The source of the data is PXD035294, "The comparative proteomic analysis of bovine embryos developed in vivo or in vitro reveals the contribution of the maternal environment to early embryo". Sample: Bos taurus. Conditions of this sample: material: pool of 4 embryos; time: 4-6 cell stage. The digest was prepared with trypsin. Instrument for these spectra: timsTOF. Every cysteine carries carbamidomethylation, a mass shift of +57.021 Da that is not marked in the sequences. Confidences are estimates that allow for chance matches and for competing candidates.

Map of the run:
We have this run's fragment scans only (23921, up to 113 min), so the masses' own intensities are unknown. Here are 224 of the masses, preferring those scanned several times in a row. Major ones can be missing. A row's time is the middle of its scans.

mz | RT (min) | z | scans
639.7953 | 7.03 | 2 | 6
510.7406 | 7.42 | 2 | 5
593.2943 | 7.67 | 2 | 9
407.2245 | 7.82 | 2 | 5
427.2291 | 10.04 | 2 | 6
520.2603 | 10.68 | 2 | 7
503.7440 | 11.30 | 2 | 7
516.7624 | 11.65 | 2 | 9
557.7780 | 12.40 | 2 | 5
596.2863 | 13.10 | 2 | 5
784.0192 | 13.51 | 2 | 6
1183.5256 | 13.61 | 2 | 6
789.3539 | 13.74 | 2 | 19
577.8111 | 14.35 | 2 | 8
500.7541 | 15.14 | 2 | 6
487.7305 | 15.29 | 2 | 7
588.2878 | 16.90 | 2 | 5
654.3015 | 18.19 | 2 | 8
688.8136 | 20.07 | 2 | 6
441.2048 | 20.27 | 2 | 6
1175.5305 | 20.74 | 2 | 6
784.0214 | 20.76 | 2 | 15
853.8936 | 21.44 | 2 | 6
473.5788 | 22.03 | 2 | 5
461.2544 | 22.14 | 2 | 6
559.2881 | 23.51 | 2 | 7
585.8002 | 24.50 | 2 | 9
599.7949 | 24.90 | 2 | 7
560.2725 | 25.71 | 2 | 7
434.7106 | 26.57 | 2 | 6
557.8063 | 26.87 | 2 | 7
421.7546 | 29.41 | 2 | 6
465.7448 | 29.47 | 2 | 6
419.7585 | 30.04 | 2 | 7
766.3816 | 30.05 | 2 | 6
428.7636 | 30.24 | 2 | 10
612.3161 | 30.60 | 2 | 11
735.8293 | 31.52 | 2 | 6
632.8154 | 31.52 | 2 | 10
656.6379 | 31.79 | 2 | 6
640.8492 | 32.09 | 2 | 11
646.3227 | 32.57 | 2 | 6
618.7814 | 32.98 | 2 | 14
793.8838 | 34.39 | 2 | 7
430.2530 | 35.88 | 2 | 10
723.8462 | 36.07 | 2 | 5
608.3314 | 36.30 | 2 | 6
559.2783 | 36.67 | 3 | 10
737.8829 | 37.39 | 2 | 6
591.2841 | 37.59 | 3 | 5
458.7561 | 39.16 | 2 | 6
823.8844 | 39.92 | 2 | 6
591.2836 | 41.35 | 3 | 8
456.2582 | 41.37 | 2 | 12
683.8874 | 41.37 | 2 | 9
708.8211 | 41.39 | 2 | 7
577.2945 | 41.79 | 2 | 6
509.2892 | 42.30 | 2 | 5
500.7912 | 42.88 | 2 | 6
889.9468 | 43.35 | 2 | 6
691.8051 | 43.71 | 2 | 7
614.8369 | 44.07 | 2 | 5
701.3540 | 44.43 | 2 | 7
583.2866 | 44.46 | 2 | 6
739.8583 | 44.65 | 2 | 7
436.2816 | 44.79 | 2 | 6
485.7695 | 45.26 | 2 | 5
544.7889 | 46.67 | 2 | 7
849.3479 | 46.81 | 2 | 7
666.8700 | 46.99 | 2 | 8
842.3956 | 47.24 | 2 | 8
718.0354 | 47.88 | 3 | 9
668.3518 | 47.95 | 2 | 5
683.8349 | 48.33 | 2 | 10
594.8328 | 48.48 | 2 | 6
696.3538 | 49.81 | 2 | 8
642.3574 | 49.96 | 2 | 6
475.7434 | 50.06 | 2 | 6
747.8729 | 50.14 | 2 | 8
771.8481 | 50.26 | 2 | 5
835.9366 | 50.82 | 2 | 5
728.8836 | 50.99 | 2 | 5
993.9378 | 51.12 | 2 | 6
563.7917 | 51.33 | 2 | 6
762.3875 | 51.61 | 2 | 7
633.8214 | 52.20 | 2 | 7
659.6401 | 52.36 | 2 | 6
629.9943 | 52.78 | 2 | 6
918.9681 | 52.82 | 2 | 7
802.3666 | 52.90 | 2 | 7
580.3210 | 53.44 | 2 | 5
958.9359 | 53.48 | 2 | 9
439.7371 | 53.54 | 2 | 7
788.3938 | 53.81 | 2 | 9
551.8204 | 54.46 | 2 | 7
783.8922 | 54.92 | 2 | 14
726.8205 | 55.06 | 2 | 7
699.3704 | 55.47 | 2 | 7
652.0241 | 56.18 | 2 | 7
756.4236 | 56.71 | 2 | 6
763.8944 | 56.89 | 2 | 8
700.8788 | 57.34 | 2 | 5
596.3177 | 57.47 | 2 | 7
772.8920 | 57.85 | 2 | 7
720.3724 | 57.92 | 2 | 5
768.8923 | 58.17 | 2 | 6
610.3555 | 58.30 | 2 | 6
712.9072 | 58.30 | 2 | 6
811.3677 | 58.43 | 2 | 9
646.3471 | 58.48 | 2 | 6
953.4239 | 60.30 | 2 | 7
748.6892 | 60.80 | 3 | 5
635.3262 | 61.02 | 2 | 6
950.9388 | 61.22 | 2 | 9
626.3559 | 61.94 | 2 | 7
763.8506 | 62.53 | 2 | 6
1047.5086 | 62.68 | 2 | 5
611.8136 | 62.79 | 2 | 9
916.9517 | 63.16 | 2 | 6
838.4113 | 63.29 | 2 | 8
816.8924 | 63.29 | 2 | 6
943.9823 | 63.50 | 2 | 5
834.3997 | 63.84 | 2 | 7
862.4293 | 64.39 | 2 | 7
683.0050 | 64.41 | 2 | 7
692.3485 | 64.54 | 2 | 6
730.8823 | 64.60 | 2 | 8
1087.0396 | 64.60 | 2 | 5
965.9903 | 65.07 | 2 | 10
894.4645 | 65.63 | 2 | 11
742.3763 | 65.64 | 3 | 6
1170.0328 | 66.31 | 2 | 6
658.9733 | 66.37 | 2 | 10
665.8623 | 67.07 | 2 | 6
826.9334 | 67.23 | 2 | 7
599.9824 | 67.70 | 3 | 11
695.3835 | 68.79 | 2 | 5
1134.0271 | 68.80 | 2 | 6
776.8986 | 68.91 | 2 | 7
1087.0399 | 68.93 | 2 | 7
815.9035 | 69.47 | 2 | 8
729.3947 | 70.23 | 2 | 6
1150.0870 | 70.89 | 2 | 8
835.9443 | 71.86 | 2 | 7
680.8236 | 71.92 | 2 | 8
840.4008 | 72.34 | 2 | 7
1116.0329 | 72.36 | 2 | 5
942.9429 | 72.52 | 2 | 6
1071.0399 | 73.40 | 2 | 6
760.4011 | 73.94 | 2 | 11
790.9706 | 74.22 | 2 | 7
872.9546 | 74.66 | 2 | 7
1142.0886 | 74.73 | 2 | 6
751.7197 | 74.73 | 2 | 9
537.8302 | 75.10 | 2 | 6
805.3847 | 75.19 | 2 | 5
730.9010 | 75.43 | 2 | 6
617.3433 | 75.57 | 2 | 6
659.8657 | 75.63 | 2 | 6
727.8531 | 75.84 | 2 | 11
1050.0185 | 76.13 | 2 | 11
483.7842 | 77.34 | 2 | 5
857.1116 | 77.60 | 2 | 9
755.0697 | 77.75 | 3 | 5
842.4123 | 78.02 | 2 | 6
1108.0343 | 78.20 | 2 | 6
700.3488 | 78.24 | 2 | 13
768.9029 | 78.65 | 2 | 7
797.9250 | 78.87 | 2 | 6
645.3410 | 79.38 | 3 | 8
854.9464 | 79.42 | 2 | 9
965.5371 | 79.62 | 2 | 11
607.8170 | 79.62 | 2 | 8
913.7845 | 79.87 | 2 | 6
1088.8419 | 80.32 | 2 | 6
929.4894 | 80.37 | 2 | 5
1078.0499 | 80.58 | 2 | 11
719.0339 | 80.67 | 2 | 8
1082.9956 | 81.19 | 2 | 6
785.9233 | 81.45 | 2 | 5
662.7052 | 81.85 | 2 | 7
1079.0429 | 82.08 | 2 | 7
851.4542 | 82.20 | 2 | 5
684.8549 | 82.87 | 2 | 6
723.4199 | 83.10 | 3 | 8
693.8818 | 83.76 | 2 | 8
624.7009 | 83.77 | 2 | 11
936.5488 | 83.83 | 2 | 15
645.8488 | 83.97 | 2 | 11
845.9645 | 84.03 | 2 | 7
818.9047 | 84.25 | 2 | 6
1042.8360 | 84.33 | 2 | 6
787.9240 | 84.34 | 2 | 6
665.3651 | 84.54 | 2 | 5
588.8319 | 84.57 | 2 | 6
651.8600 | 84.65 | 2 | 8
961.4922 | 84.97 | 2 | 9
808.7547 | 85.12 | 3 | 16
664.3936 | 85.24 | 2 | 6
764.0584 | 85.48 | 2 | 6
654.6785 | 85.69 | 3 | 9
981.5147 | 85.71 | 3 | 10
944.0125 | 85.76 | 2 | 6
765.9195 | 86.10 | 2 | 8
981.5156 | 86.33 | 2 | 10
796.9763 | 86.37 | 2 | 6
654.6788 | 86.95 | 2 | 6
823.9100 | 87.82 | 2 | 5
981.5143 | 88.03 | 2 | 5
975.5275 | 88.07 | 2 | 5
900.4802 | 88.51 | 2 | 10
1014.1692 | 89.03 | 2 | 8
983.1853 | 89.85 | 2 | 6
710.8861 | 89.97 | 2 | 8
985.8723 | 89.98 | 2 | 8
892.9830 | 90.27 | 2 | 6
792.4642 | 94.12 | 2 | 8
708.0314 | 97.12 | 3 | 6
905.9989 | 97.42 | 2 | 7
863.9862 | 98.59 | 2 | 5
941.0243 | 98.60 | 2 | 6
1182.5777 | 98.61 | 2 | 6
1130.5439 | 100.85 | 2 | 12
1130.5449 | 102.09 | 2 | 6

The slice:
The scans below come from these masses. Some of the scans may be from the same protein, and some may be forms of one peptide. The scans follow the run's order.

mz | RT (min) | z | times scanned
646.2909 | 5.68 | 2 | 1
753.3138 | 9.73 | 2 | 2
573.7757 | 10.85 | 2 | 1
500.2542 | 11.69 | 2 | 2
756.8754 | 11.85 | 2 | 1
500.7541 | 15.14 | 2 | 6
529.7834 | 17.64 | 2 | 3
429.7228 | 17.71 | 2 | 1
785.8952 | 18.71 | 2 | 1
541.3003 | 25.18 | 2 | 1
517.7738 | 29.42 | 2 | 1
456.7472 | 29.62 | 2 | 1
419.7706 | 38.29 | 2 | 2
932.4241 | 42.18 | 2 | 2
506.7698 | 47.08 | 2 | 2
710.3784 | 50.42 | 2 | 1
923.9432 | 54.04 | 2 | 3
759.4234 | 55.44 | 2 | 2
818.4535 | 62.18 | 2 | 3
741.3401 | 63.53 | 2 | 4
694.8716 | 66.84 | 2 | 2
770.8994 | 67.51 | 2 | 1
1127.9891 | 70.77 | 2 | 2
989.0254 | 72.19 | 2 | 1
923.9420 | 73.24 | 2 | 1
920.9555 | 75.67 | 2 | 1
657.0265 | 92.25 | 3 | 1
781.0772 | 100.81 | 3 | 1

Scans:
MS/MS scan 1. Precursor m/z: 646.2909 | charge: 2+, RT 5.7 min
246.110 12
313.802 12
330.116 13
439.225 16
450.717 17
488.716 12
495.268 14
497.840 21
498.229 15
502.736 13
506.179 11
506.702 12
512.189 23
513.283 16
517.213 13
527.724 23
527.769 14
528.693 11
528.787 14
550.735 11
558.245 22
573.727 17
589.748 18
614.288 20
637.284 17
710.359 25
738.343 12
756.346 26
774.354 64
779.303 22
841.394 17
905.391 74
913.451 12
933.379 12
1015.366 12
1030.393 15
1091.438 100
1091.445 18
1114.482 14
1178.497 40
Fragment matches: 513.283 (y5+), 774.354 (y7+), 905.391 (y8+), 488.716 (y9++), 1091.445 (y10+), 1178.497 (y11+), 589.748 (y11++), 779.303 (b7+), 439.225 (y4-NH3+), 495.268 (y5-H2O+), 710.359 (y7-CH4SO+), 756.346 (y7-H2O+), 841.394 (y8-CH4SO+), 614.288 (precursor-CH4SO++), 637.284 (precursor-H2O++)
Best match: ISDAMNM[Oxidation]GHTAK 0.95
Source protein: Ubiquinone biosynthesis protein COQ9, mitochondrial (COQ9, Q2NL34)

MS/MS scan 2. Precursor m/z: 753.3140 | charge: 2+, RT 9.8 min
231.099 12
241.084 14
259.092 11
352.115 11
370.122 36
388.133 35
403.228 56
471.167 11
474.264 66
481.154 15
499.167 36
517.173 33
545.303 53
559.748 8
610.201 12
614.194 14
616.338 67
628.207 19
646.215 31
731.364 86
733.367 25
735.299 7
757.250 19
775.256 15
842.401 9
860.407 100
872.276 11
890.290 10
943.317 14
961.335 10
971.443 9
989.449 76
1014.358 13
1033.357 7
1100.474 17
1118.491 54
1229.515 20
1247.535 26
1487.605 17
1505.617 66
Fragment matches: 403.228 (y4+), 474.264 (y5+), 545.303 (y6+), 616.338 (y7+), 731.364 (y8+), 860.407 (y9+), 989.449 (y10+), 1118.491 (y11+), 559.748 (y11++), 1247.535 (y12+), 259.092 (b2+), 388.133 (b3+), 517.173 (b4+), 646.215 (b5+), 775.256 (b6+), 890.290 (b7+), 961.335 (b8+), 842.401 (y9-H2O+), 971.443 (y10-H2O+), 1100.474 (y11-H2O+), 1229.515 (y12-H2O+), 241.084 (b2-H2O+), 370.122 (b3-H2O+), 499.167 (b4-H2O+), 628.207 (b5-H2O+), 757.250 (b6-H2O+), 872.276 (b7-H2O+), 943.317 (b8-H2O+), 1014.358 (b9-H2O+), 231.099 (a2+), 1505.617 (precursor+)
Best match: EEEEEEDAAAGQAK 0.99
Source protein: Calreticulin (CALR, P52193)

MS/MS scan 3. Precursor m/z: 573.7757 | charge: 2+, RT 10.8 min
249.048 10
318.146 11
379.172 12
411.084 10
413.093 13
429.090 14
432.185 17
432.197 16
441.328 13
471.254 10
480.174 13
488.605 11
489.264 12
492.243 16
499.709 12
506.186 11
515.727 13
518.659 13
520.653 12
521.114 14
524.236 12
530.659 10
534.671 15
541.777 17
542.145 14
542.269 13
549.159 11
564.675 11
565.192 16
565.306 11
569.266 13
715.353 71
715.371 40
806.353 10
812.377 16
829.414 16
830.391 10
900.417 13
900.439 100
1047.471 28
Fragment matches: 489.264 (y4+), 715.371 (y6+), 829.414 (y7+), 900.439 (y8+), 1047.471 (y9+), 524.236 (y9++), 318.146 (b3+), 432.197 (b4+), 471.254 (y4-H2O+), 812.377 (y7-NH3+), 492.243 (y9-CH4SO++), 515.727 (y9-NH3++), 541.777 (precursor-CH4SO++)
Best match: VM[Oxidation]ANPEQVDK 0.99
Source protein: X-ray repair cross-complementing protein 6 (XRCC6, F1MMD5)

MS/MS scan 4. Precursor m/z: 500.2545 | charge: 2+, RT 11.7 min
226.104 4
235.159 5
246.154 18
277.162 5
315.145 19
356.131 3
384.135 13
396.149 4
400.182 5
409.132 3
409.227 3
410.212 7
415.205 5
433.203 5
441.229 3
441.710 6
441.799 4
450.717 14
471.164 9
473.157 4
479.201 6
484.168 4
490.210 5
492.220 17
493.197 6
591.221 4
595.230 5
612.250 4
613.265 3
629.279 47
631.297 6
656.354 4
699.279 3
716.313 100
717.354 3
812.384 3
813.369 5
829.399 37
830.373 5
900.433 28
Fragment matches: 246.154 (y2+), 492.220 (y4+), 629.279 (y5+), 315.145 (y5++), 716.313 (y6+), 829.399 (y7+), 415.205 (y7++), 900.433 (y8+), 450.717 (y8++), 612.250 (y5-NH3+), 699.279 (y6-NH3+), 812.384 (y7-NH3+), 441.710 (y8-H2O++), 384.135 (int HMD), 471.164 (int SHMD)
Best match: VALSHMDAR 0.99
Source protein: Prostaglandin F2 receptor negative regulator (PTGFRN, F1MT41)

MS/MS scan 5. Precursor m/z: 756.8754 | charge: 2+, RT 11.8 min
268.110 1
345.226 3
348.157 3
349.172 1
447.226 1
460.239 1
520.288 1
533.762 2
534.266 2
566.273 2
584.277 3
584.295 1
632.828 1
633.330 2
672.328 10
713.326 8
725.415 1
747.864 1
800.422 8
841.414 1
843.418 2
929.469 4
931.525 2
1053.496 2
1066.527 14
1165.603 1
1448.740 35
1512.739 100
Fragment matches: 345.226 (y3+), 672.328 (y6+), 800.422 (y7+), 929.469 (y8+), 1066.527 (y9+), 533.762 (y9++), 1165.603 (y10+), 632.828 (y11++), 348.157 (b3+), 447.226 (b4+), 584.277 (b5+), 713.326 (b6+), 841.414 (b7+), 1053.496 (b9+), 520.288 (b5-CH4SO+), 566.273 (b5-H2O+), 747.864 (precursor-H2O++), 1512.739 (precursor+), 534.266 (y9++ M+1)
Best match: TM[Oxidation]VVHEKPDDLGR 0.99
Source protein: Superoxide dismutase [Cu-Zn] (SOD1, P00442)

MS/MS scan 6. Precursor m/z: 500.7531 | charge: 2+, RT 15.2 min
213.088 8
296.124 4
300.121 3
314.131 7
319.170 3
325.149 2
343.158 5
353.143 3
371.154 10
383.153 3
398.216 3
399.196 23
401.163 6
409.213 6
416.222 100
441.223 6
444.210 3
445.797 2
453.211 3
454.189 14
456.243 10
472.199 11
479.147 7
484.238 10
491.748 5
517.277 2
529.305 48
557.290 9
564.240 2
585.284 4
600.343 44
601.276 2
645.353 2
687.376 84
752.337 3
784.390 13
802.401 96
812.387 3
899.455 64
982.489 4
Fragment matches: 319.170 (y3+), 416.222 (y4+), 529.305 (y5+), 600.343 (y6+), 687.376 (y7+), 802.401 (y8+), 899.455 (y9+), 314.131 (b3+), 401.163 (b4+), 472.199 (b5+), 585.284 (b6+), 398.216 (y4-H2O+), 399.196 (y4-NH3+), 784.390 (y8-H2O+), 441.223 (y9-H2O++), 296.124 (b3-H2O+), 383.153 (b4-H2O+), 454.189 (b5-H2O+), 557.290 (a6+), 491.748 (precursor-H2O++), 371.154 (int PDSA), 484.238 (int PDSAL)
Best match: TPDSALPGSR 0.99
Source protein: Prostaglandin F2 receptor negative regulator (PTGFRN, F1MT41)

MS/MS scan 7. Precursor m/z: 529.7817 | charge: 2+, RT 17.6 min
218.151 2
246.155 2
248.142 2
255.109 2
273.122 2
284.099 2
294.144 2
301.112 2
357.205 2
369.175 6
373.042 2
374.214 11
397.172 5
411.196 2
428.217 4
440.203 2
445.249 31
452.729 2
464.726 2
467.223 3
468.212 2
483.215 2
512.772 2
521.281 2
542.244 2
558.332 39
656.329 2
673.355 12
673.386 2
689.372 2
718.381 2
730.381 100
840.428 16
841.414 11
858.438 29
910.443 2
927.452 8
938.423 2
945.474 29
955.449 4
Fragment matches: 246.155 (y2+), 374.214 (y3+), 445.249 (y4+), 558.332 (y5+), 673.355 (y6+), 730.381 (y7+), 858.438 (y8+), 945.474 (y9+), 656.329 (y6-NH3+), 840.428 (y8-H2O+), 841.414 (y8-NH3+), 927.452 (y9-H2O+), 464.726 (y9-NH3++), 369.175 (b4-NH3+), 483.215 (b5-H2O+), 301.112 (int QGD)
Best match: LSQGDIAQAR 0.99
Source protein: Metalloendopeptidase (TLL2, F1MF35)

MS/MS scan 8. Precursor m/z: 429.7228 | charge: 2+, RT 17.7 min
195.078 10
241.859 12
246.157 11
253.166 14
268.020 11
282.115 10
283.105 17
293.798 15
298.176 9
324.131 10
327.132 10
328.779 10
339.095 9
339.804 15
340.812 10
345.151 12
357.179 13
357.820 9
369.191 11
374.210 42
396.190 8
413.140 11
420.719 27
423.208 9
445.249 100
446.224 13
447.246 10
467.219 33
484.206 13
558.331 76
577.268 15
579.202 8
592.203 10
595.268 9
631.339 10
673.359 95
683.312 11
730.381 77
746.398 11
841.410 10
Against scan 7, the neutral mass is about 200.12 Da lighter. Shared peaks include that scan's y2+, y3+, y4+, y5+, y6+ and y7+.
Fragment matches: 246.157 (y2+), 374.210 (y3+), 445.249 (y4+), 558.331 (y5+), 673.359 (y6+), 730.381 (y7+), 357.179 (y7-NH3++), 283.105 (b3-H2O+), 396.190 (b4-H2O+), 467.219 (b5-H2O+), 420.719 (precursor-H2O++)
Best match: QGDIAQAR 0.99
Source protein: Metalloendopeptidase (TLL2, F1MF35)

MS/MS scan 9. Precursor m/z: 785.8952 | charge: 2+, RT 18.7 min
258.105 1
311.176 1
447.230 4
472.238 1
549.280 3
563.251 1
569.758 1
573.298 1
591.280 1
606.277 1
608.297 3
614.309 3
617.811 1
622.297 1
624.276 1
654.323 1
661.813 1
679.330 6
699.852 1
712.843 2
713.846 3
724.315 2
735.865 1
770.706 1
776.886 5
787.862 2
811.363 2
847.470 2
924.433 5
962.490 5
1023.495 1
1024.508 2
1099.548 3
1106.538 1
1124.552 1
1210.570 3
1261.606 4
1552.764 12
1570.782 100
Fragment matches: 447.230 (y3+), 847.470 (y7+), 962.490 (y8+), 1099.548 (y9+), 614.309 (y10++), 472.238 (b4+), 724.315 (b6+), 811.363 (b7+), 924.433 (b8+), 1023.495 (b9+), 1124.552 (b10+), 1261.606 (b11+), 712.843 (b12++), 1210.570 (y10-NH3+), 591.280 (b5-H2O+), 1106.538 (b10-H2O+), 622.297 (b11-H2O++), 776.886 (precursor-H2O++), 1570.782 (precursor+)
Best match: TLEQHDSIVTHYK 0.99
Source protein: General vesicular transport factor p115 (USO1, P41541)

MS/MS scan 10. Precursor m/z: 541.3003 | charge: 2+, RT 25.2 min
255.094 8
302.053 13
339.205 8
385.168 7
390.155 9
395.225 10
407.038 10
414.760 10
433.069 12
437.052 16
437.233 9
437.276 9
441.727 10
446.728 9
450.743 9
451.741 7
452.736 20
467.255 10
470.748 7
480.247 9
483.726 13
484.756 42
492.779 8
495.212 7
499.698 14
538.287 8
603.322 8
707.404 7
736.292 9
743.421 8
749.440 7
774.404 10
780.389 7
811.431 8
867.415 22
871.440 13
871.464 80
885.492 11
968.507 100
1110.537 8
Fragment matches: 774.404 (y8+), 871.464 (y9+), 968.507 (y10+), 484.756 (y10++), 437.233 (b4+)
Best match: IPPEGSAALAR 0.90
Source protein: Glyoxylate reductase/hydroxypyruvate reductase (GRHPR, F1MB84)

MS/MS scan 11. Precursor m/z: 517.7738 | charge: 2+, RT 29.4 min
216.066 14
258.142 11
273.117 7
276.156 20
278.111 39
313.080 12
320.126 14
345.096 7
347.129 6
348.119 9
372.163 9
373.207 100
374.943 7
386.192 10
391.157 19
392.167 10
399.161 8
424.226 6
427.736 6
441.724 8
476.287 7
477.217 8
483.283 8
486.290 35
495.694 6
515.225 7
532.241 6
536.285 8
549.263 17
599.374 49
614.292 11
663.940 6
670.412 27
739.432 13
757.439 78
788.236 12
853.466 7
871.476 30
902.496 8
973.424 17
Fragment matches: 276.156 (y2+), 373.207 (y3+), 486.290 (y4+), 599.374 (y5+), 670.412 (y6+), 757.439 (y7+), 871.476 (y8+), 278.111 (b2+), 549.263 (b5+), 258.142 (y2-H2O+), 739.432 (y7-H2O+), 853.466 (y8-H2O+), 427.736 (y8-NH3++), 347.129 (b3-H2O+), 348.119 (b3-NH3+), 532.241 (b5-NH3+), 273.117 (int NSA)
Best match: YNSALLPEK 0.90
Source protein: Transmembrane protein 126A (TMEM126A, Q32L86)

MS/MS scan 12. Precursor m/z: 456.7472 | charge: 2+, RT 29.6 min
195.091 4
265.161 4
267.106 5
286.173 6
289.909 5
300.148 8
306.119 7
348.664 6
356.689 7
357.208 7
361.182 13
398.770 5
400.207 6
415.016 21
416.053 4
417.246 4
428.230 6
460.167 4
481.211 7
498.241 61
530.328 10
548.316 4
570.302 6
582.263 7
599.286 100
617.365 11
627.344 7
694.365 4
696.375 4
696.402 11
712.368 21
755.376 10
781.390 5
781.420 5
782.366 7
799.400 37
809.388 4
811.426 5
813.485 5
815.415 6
Fragment matches: 361.182 (y3+), 498.241 (y4+), 599.286 (y5+), 300.148 (y5++), 712.368 (y6+), 356.689 (y6++), 799.400 (y7+), 400.207 (y7++), 481.211 (y4-NH3+), 582.263 (y5-NH3+), 694.365 (y6-H2O+), 781.390 (y7-H2O+), 267.106 (int HE)
Best match: LSLTHEGR 0.99
Source protein: Prostaglandin F2 receptor negative regulator (PTGFRN, F1MT41)

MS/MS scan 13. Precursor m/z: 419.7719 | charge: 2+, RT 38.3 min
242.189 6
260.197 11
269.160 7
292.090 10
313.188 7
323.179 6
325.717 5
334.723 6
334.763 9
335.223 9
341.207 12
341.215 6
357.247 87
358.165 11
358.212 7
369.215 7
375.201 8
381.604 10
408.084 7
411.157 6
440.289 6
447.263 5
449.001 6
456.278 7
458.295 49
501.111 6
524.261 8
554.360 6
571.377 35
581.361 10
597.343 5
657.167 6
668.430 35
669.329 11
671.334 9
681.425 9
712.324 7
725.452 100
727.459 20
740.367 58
Fragment matches: 260.197 (y2+), 357.247 (y3+), 458.295 (y4+), 571.377 (y5+), 668.430 (y6+), 334.723 (y6++), 725.452 (y7+), 440.289 (y4-H2O+), 554.360 (y5-NH3+), 325.717 (y6-H2O++)
Best match: IGPITPLK 0.99
Source protein: Bleomycin hydrolase (BLMH, A0AAA9S1Z8)

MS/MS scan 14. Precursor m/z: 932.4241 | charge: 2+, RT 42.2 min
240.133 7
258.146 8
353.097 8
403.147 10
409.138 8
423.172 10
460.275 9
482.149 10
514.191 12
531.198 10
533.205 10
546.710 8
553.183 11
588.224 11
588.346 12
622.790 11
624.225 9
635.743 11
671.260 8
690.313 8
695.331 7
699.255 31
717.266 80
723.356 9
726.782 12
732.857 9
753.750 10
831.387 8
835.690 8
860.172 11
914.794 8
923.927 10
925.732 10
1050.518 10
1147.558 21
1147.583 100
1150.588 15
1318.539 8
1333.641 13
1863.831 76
Fragment matches: 460.275 (y4+), 1050.518 (y10+), 1147.583 (y11+), 1333.641 (y13+), 831.387 (y16++), 403.147 (b4+), 531.198 (b5+), 588.224 (b6+), 717.266 (b7+), 258.146 (y2-H2O+), 699.255 (b7-H2O+), 1863.831 (precursor+)
Best match: DSAEQGEPDSSTLSLAEK 0.90
Source protein: Supervillin (SVIL, O46385)

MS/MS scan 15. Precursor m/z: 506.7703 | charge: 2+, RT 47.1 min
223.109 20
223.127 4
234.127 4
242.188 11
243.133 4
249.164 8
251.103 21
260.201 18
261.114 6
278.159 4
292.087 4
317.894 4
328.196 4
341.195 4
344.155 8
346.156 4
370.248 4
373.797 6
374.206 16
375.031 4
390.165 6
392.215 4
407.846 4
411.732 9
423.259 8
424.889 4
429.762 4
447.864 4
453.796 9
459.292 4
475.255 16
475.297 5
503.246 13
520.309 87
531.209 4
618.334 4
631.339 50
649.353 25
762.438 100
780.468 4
Fragment matches: 260.201 (y2+), 423.259 (y3+), 520.309 (y4+), 649.353 (y5+), 762.438 (y6+), 251.103 (b2+), 242.188 (y2-H2O+), 631.339 (y5-H2O+), 223.109 (a2+), 243.133 (int LE), 374.206 (int PYL), 390.165 (int EPY), 503.246 (int YLEP)
Best match: SYLEPYLK 0.99
Source protein: Cytochrome b-c1 complex subunit 7 (UQCRB, P00129)

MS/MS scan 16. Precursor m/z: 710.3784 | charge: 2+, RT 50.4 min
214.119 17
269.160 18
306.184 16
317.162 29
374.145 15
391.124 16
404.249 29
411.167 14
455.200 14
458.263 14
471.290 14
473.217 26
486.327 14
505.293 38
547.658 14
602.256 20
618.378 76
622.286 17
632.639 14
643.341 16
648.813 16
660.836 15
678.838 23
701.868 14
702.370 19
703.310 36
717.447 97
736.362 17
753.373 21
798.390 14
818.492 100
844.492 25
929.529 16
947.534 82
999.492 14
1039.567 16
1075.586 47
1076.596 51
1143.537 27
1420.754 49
Fragment matches: 404.249 (y4+), 505.293 (y5+), 618.378 (y6+), 717.447 (y7+), 818.492 (y8+), 947.534 (y9+), 1075.586 (y10+), 660.836 (y13++), 214.119 (b3+), 473.217 (b5+), 602.256 (b6+), 703.310 (b7+), 929.529 (y9-H2O+), 455.200 (b5-H2O+), 999.492 (b10-NH3+), 701.868 (precursor-NH3++), 374.145 (int GGMQ), 702.370 (precursor-NH3++ M+1), 1076.596 (y10+ M+1)
Best match: VGGMQETVLTVTGK 0.99
Source protein: Supervillin (SVIL, O46385)

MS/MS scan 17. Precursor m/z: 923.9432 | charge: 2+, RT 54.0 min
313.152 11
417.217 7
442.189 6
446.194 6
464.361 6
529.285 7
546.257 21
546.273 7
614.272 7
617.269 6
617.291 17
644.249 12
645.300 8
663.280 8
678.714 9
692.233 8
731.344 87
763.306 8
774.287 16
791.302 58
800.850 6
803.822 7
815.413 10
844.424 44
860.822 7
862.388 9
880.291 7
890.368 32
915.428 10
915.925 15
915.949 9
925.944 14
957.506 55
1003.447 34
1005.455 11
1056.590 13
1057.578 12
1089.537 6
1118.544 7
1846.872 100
Fragment matches: 417.217 (y3+), 546.257 (y4+), 617.291 (y5+), 731.344 (y6+), 844.424 (y7+), 957.506 (y8+), 1056.590 (y9+), 446.194 (b5+), 791.302 (b8+), 890.368 (b9+), 1003.447 (b10+), 644.249 (b7-H2O+), 763.306 (a8+), 915.428 (precursor-NH3++), 1846.872 (precursor+), 915.925 (precursor-NH3++ M+1)
Best match: SDGVSDTEVLLNAENQR 0.99
Source protein: Supervillin (SVIL, O46385)

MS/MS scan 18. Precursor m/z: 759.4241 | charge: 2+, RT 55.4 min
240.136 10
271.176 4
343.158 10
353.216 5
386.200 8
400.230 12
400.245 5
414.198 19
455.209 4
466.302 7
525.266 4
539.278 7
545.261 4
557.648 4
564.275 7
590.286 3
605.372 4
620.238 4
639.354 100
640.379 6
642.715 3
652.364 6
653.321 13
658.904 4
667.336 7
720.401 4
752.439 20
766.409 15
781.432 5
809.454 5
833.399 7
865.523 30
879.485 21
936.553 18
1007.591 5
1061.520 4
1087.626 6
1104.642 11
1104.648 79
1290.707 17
Fragment matches: 400.230 (y4+), 639.354 (y7+), 752.439 (y8+), 865.523 (y9+), 936.553 (y10+), 1007.591 (y11+), 1104.648 (y12+), 1290.707 (y14+), 343.158 (b3+), 414.198 (b4+), 653.321 (b7+), 766.409 (b8+), 879.485 (b9+), 525.266 (y6-NH3+), 1087.626 (y12-NH3+), 564.275 (b6-H2O+), 386.200 (a4+), 353.216 (int PAAL), 466.302 (int PAALL)
Best match: VQDAPAALLPAAPAGR 0.99
Source protein: Cordon-bleu WH2 repeat protein like 1 (COBLL1, A0A3Q1NNE9)

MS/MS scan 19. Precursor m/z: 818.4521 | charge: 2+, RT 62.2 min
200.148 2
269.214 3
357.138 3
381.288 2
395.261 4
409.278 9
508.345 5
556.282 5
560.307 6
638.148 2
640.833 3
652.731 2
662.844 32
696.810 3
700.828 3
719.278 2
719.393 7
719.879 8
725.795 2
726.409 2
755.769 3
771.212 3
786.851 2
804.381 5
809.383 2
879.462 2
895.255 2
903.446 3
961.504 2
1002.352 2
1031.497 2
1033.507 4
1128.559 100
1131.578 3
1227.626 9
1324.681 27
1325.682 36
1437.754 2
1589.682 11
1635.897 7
Fragment matches: 560.307 (y5+), 804.381 (y7+), 903.446 (y8+), 1031.497 (y10+), 1128.559 (y11+), 1227.626 (y12+), 1324.681 (y13+), 662.844 (y13++), 1437.754 (y14+), 719.393 (y14++), 409.278 (b4+), 508.345 (b5+), 1635.897 (precursor+), 1325.682 (y13+ M+1)
Best match: VVIPVPAGVEDGQTVR 0.99
Source protein: DnaJ homolog subfamily A member 3, mitochondrial (DNAJA3, A0AAA9U0R9)

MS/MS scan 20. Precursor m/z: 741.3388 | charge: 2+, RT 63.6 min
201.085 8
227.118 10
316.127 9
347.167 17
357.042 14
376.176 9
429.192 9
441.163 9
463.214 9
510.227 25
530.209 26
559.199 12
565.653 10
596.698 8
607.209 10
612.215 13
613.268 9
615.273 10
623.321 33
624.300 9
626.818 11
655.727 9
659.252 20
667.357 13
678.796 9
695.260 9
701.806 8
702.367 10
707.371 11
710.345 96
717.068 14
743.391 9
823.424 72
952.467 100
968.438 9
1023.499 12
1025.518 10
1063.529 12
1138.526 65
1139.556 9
Fragment matches: 347.167 (y3+), 510.227 (y4+), 623.321 (y5+), 710.345 (y6+), 823.424 (y7+), 952.467 (y8+), 1023.499 (y9+), 1138.526 (y10+), 530.209 (b5+), 659.252 (b6+), 441.163 (b4-H2O+), 201.085 (int AE)
Best match: DDIDAEISIYDGR 0.99
Source protein: Calmegin (CLGN, Q3SYT6)

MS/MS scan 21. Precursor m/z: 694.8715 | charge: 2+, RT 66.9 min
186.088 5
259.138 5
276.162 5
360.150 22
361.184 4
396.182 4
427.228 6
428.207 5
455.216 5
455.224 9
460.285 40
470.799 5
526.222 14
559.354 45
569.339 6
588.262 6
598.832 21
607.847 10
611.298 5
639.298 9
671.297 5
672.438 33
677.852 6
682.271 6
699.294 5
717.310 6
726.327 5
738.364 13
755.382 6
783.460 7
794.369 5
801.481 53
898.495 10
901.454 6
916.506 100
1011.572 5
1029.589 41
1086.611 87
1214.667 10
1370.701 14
Fragment matches: 276.162 (y2+), 460.285 (y4+), 559.354 (y5+), 672.438 (y6+), 801.481 (y7+), 916.506 (y8+), 1029.589 (y9+), 1086.611 (y10+), 1214.667 (y11+), 360.150 (b4+), 588.262 (b6+), 717.310 (b7+), 259.138 (y2-NH3+), 783.460 (y7-H2O+), 898.495 (y8-H2O+), 1011.572 (y9-H2O+), 598.832 (y11-H2O++), 455.224 (b5-H2O+), 699.294 (b7-H2O+), 186.088 (int QG)
Best match: SSQGLDELVAITR 0.99
Source protein: 2-oxoglutarate dehydrogenase-like, mitochondrial (OGDHL, A0A3Q1MWU4)

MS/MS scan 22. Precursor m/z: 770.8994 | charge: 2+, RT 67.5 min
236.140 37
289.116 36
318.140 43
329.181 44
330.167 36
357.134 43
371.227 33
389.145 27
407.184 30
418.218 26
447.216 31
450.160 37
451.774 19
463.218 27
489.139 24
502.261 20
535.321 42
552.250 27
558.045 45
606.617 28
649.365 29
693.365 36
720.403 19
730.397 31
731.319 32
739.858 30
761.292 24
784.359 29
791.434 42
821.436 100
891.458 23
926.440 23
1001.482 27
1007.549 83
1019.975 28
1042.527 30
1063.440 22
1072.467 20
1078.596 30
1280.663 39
Fragment matches: 535.321 (y4+), 649.365 (y6+), 720.403 (y7+), 1007.549 (y10+), 1078.596 (y11+), 463.218 (b4+), 371.227 (y3-NH3+), 329.181 (int VTAG)
Best match: FLSDASVTAGGFQIK 0.99
Source protein: Tumor necrosis factor-inducible gene 6 protein (TNFAIP6, Q5W1C4)

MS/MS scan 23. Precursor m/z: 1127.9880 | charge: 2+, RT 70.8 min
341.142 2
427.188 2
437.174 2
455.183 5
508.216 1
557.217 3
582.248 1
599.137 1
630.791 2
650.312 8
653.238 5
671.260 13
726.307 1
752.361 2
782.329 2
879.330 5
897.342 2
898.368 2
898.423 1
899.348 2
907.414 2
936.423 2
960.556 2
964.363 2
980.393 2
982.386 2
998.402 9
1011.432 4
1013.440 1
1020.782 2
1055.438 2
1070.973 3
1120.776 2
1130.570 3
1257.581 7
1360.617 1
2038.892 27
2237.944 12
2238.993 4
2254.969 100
Fragment matches: 650.312 (y5+), 898.423 (y7+), 1257.581 (y10+), 2038.892 (y17+), 557.217 (b5+), 671.260 (b6+), 998.402 (b9+), 1011.432 (y17-NH3++), 980.393 (b9-H2O+), 2254.969 (precursor+), 341.142 (int PEN), 455.183 (int PENN)
Best match: DTPENNPETPFDFTPENYK 0.90
Source protein: NADH dehydrogenase [ubiquinone] flavoprotein 2, mitochondrial (NDUFV2, P04394)

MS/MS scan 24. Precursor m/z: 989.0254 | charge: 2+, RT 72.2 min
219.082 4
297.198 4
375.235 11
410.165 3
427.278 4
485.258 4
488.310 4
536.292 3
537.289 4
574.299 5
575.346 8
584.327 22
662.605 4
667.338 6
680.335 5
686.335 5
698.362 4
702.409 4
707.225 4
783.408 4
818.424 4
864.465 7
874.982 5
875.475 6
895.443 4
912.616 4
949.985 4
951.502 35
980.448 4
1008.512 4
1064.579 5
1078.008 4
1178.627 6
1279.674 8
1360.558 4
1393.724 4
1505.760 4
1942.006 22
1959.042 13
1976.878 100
Fragment matches: 375.235 (y3+), 488.310 (y4+), 575.346 (y5+), 864.465 (y8+), 951.502 (y9+), 1064.579 (y10+), 1178.627 (y11+), 1279.674 (y12+), 1393.724 (y13+), 818.424 (y15++), 874.982 (y16++), 584.327 (b5+), 698.362 (b6+), 1505.760 (y14-NH3+), 895.443 (b8-H2O+), 1008.512 (b9-H2O+)
Best match: EVLLENTNLSSTTSLSLR 0.99
Source protein: SKI2 subunit of superkiller complex (SKIC2, A0ABI0P467)

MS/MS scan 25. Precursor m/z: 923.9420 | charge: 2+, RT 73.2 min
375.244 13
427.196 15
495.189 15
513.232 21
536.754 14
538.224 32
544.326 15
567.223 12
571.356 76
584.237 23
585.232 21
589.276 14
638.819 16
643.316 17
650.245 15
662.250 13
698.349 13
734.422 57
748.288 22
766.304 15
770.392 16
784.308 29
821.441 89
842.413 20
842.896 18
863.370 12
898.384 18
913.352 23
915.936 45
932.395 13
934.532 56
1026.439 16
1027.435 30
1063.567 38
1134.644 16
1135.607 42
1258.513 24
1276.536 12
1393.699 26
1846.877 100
Fragment matches: 571.356 (y5+), 734.422 (y6+), 821.441 (y7+), 934.532 (y8+), 1063.567 (y9+), 770.392 (y13++), 842.413 (y15++), 584.237 (b5+), 784.308 (b7+), 913.352 (b8+), 1026.439 (b9+), 1276.536 (b11+), 766.304 (b7-H2O+), 1258.513 (b11-H2O+), 1846.877 (precursor+)
Best match: YGSFEEAELSYPVLSR 0.99
Source protein: Supervillin (SVIL, O46385)

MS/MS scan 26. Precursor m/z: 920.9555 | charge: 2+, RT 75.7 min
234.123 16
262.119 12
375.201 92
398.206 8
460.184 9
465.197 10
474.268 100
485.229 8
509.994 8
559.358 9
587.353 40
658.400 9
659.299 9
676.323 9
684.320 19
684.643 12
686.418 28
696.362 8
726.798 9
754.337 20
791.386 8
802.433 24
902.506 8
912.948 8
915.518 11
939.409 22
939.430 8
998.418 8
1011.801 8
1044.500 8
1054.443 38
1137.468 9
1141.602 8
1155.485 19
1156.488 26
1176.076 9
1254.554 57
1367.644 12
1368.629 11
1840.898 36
Fragment matches: 754.337 (y6+), 939.409 (y8+), 1054.443 (y9+), 1155.485 (y10+), 1254.554 (y11+), 1367.644 (y12+), 684.320 (y12++), 262.119 (b2+), 375.201 (b3+), 474.268 (b4+), 587.353 (b5+), 686.418 (b6+), 902.506 (b8+), 1137.468 (y10-H2O+), 234.123 (a2+), 559.358 (a5+), 1840.898 (precursor+), 1156.488 (y10+ M+1)
Best match: NFLVIVTDGQSYDDVR 0.99
Source protein: Cochlin (COCH, Q5EA64)

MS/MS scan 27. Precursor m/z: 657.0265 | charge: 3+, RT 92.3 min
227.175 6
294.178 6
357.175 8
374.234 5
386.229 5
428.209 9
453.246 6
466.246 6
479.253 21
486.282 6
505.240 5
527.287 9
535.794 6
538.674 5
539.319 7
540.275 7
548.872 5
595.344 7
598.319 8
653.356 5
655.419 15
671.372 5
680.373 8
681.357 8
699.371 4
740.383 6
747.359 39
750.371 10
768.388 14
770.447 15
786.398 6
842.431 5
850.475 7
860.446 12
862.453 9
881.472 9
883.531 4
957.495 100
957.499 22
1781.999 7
Fragment matches: 747.359 (y6+), 860.446 (y7+), 957.499 (y8+), 479.253 (y8++), 535.794 (y9++), 357.175 (b3+), 428.209 (b4+), 527.287 (b5+), 598.319 (b6+), 699.371 (b7+), 786.398 (b8+), 842.431 (y7-H2O+), 681.357 (b7-H2O+), 768.388 (b8-H2O+), 881.472 (b9-H2O+), 671.372 (a7+), 227.175 (int LL)
Best match: DIQAVATSLLPLTEDNLR 0.99
Source protein: Shiftless antiviral inhibitor of ribosomal frameshifting protein homolog (SHFL, Q32L09)

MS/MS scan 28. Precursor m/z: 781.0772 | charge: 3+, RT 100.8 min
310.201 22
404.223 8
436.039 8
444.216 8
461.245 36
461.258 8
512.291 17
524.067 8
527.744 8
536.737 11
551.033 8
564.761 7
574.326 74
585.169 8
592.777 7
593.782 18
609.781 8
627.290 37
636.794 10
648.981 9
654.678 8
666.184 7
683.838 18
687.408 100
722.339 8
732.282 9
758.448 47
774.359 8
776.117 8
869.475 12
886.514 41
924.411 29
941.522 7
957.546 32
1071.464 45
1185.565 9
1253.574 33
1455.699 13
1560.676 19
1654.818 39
Fragment matches: 404.223 (y4+), 461.245 (y5+), 574.326 (y6+), 687.408 (y7+), 758.448 (y8+), 886.514 (y9+), 957.546 (y10+), 924.411 (b9+), 1071.464 (b10+), 592.777 (b11++), 1455.699 (b14+), 1654.818 (b16+), 444.216 (y5-NH3+), 869.475 (y9-NH3+), 1253.574 (b12-H2O+), 627.290 (b12-H2O++), 683.838 (b13-H2O++)
Best match: DGADIHSDLFISIAQAILGGTAR 0.90
Source protein: DnaJ homolog subfamily A member 3, mitochondrial (DNAJA3, A0AAA9U0R9)

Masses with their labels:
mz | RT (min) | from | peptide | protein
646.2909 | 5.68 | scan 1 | ISDAMNM[Oxidation]GHTAK | COQ9
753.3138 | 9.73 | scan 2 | EEEEEEDAAAGQAK | CALR
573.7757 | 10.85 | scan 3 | VM[Oxidation]ANPEQVDK | XRCC6
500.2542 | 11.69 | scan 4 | VALSHMDAR | PTGFRN
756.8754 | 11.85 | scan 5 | TM[Oxidation]VVHEKPDDLGR | SOD1
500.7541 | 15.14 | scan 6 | TPDSALPGSR | PTGFRN
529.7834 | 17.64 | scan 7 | LSQGDIAQAR | TLL2
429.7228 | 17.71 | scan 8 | QGDIAQAR | TLL2
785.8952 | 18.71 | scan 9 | TLEQHDSIVTHYK | USO1
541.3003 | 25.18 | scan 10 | IPPEGSAALAR | GRHPR
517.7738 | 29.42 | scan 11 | YNSALLPEK | TMEM126A
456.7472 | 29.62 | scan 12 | LSLTHEGR | PTGFRN
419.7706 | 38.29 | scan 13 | IGPITPLK | BLMH
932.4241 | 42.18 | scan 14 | DSAEQGEPDSSTLSLAEK | SVIL
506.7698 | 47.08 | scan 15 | SYLEPYLK | UQCRB
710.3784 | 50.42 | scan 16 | VGGMQETVLTVTGK | SVIL
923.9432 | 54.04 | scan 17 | SDGVSDTEVLLNAENQR | SVIL
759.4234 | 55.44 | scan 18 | VQDAPAALLPAAPAGR | COBLL1
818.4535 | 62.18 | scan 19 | VVIPVPAGVEDGQTVR | DNAJA3
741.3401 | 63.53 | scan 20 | DDIDAEISIYDGR | CLGN
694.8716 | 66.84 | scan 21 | SSQGLDELVAITR | OGDHL
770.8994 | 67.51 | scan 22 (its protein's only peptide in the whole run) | FLSDASVTAGGFQIK | TNFAIP6 (rests on one peptide)
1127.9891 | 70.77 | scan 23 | DTPENNPETPFDFTPENYK | NDUFV2
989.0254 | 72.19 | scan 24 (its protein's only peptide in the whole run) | EVLLENTNLSSTTSLSLR | SKIC2 (rests on one peptide)
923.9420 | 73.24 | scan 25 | YGSFEEAELSYPVLSR | SVIL
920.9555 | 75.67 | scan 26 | NFLVIVTDGQSYDDVR | COCH
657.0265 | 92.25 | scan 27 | DIQAVATSLLPLTEDNLR | SHFL
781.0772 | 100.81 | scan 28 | DGADIHSDLFISIAQAILGGTAR | DNAJA3

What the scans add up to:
- Scans 4, 6 and 12: 3 peptides of Prostaglandin F2 receptor negative regulator (PTGFRN, F1MT41). These scans cover residues 197-204, 320-329 and 346-354 of its 879 residues.
- Scans 7 and 8: 2 peptides of Metalloendopeptidase (TLL2, F1MF35). These scans cover residues 339-348 of its 1020 residues.
- Scans 14, 16, 17 and 25: 4 peptides of Supervillin (SVIL, O46385). These scans cover residues 190-206, 780-797, 945-960 and 1261-1274 of its 2194 residues.
- Scans 19 and 28: 2 peptides of DnaJ homolog subfamily A member 3, mitochondrial (DNAJA3, A0AAA9U0R9). These scans cover residues 304-319 and 342-364 of its 480 residues.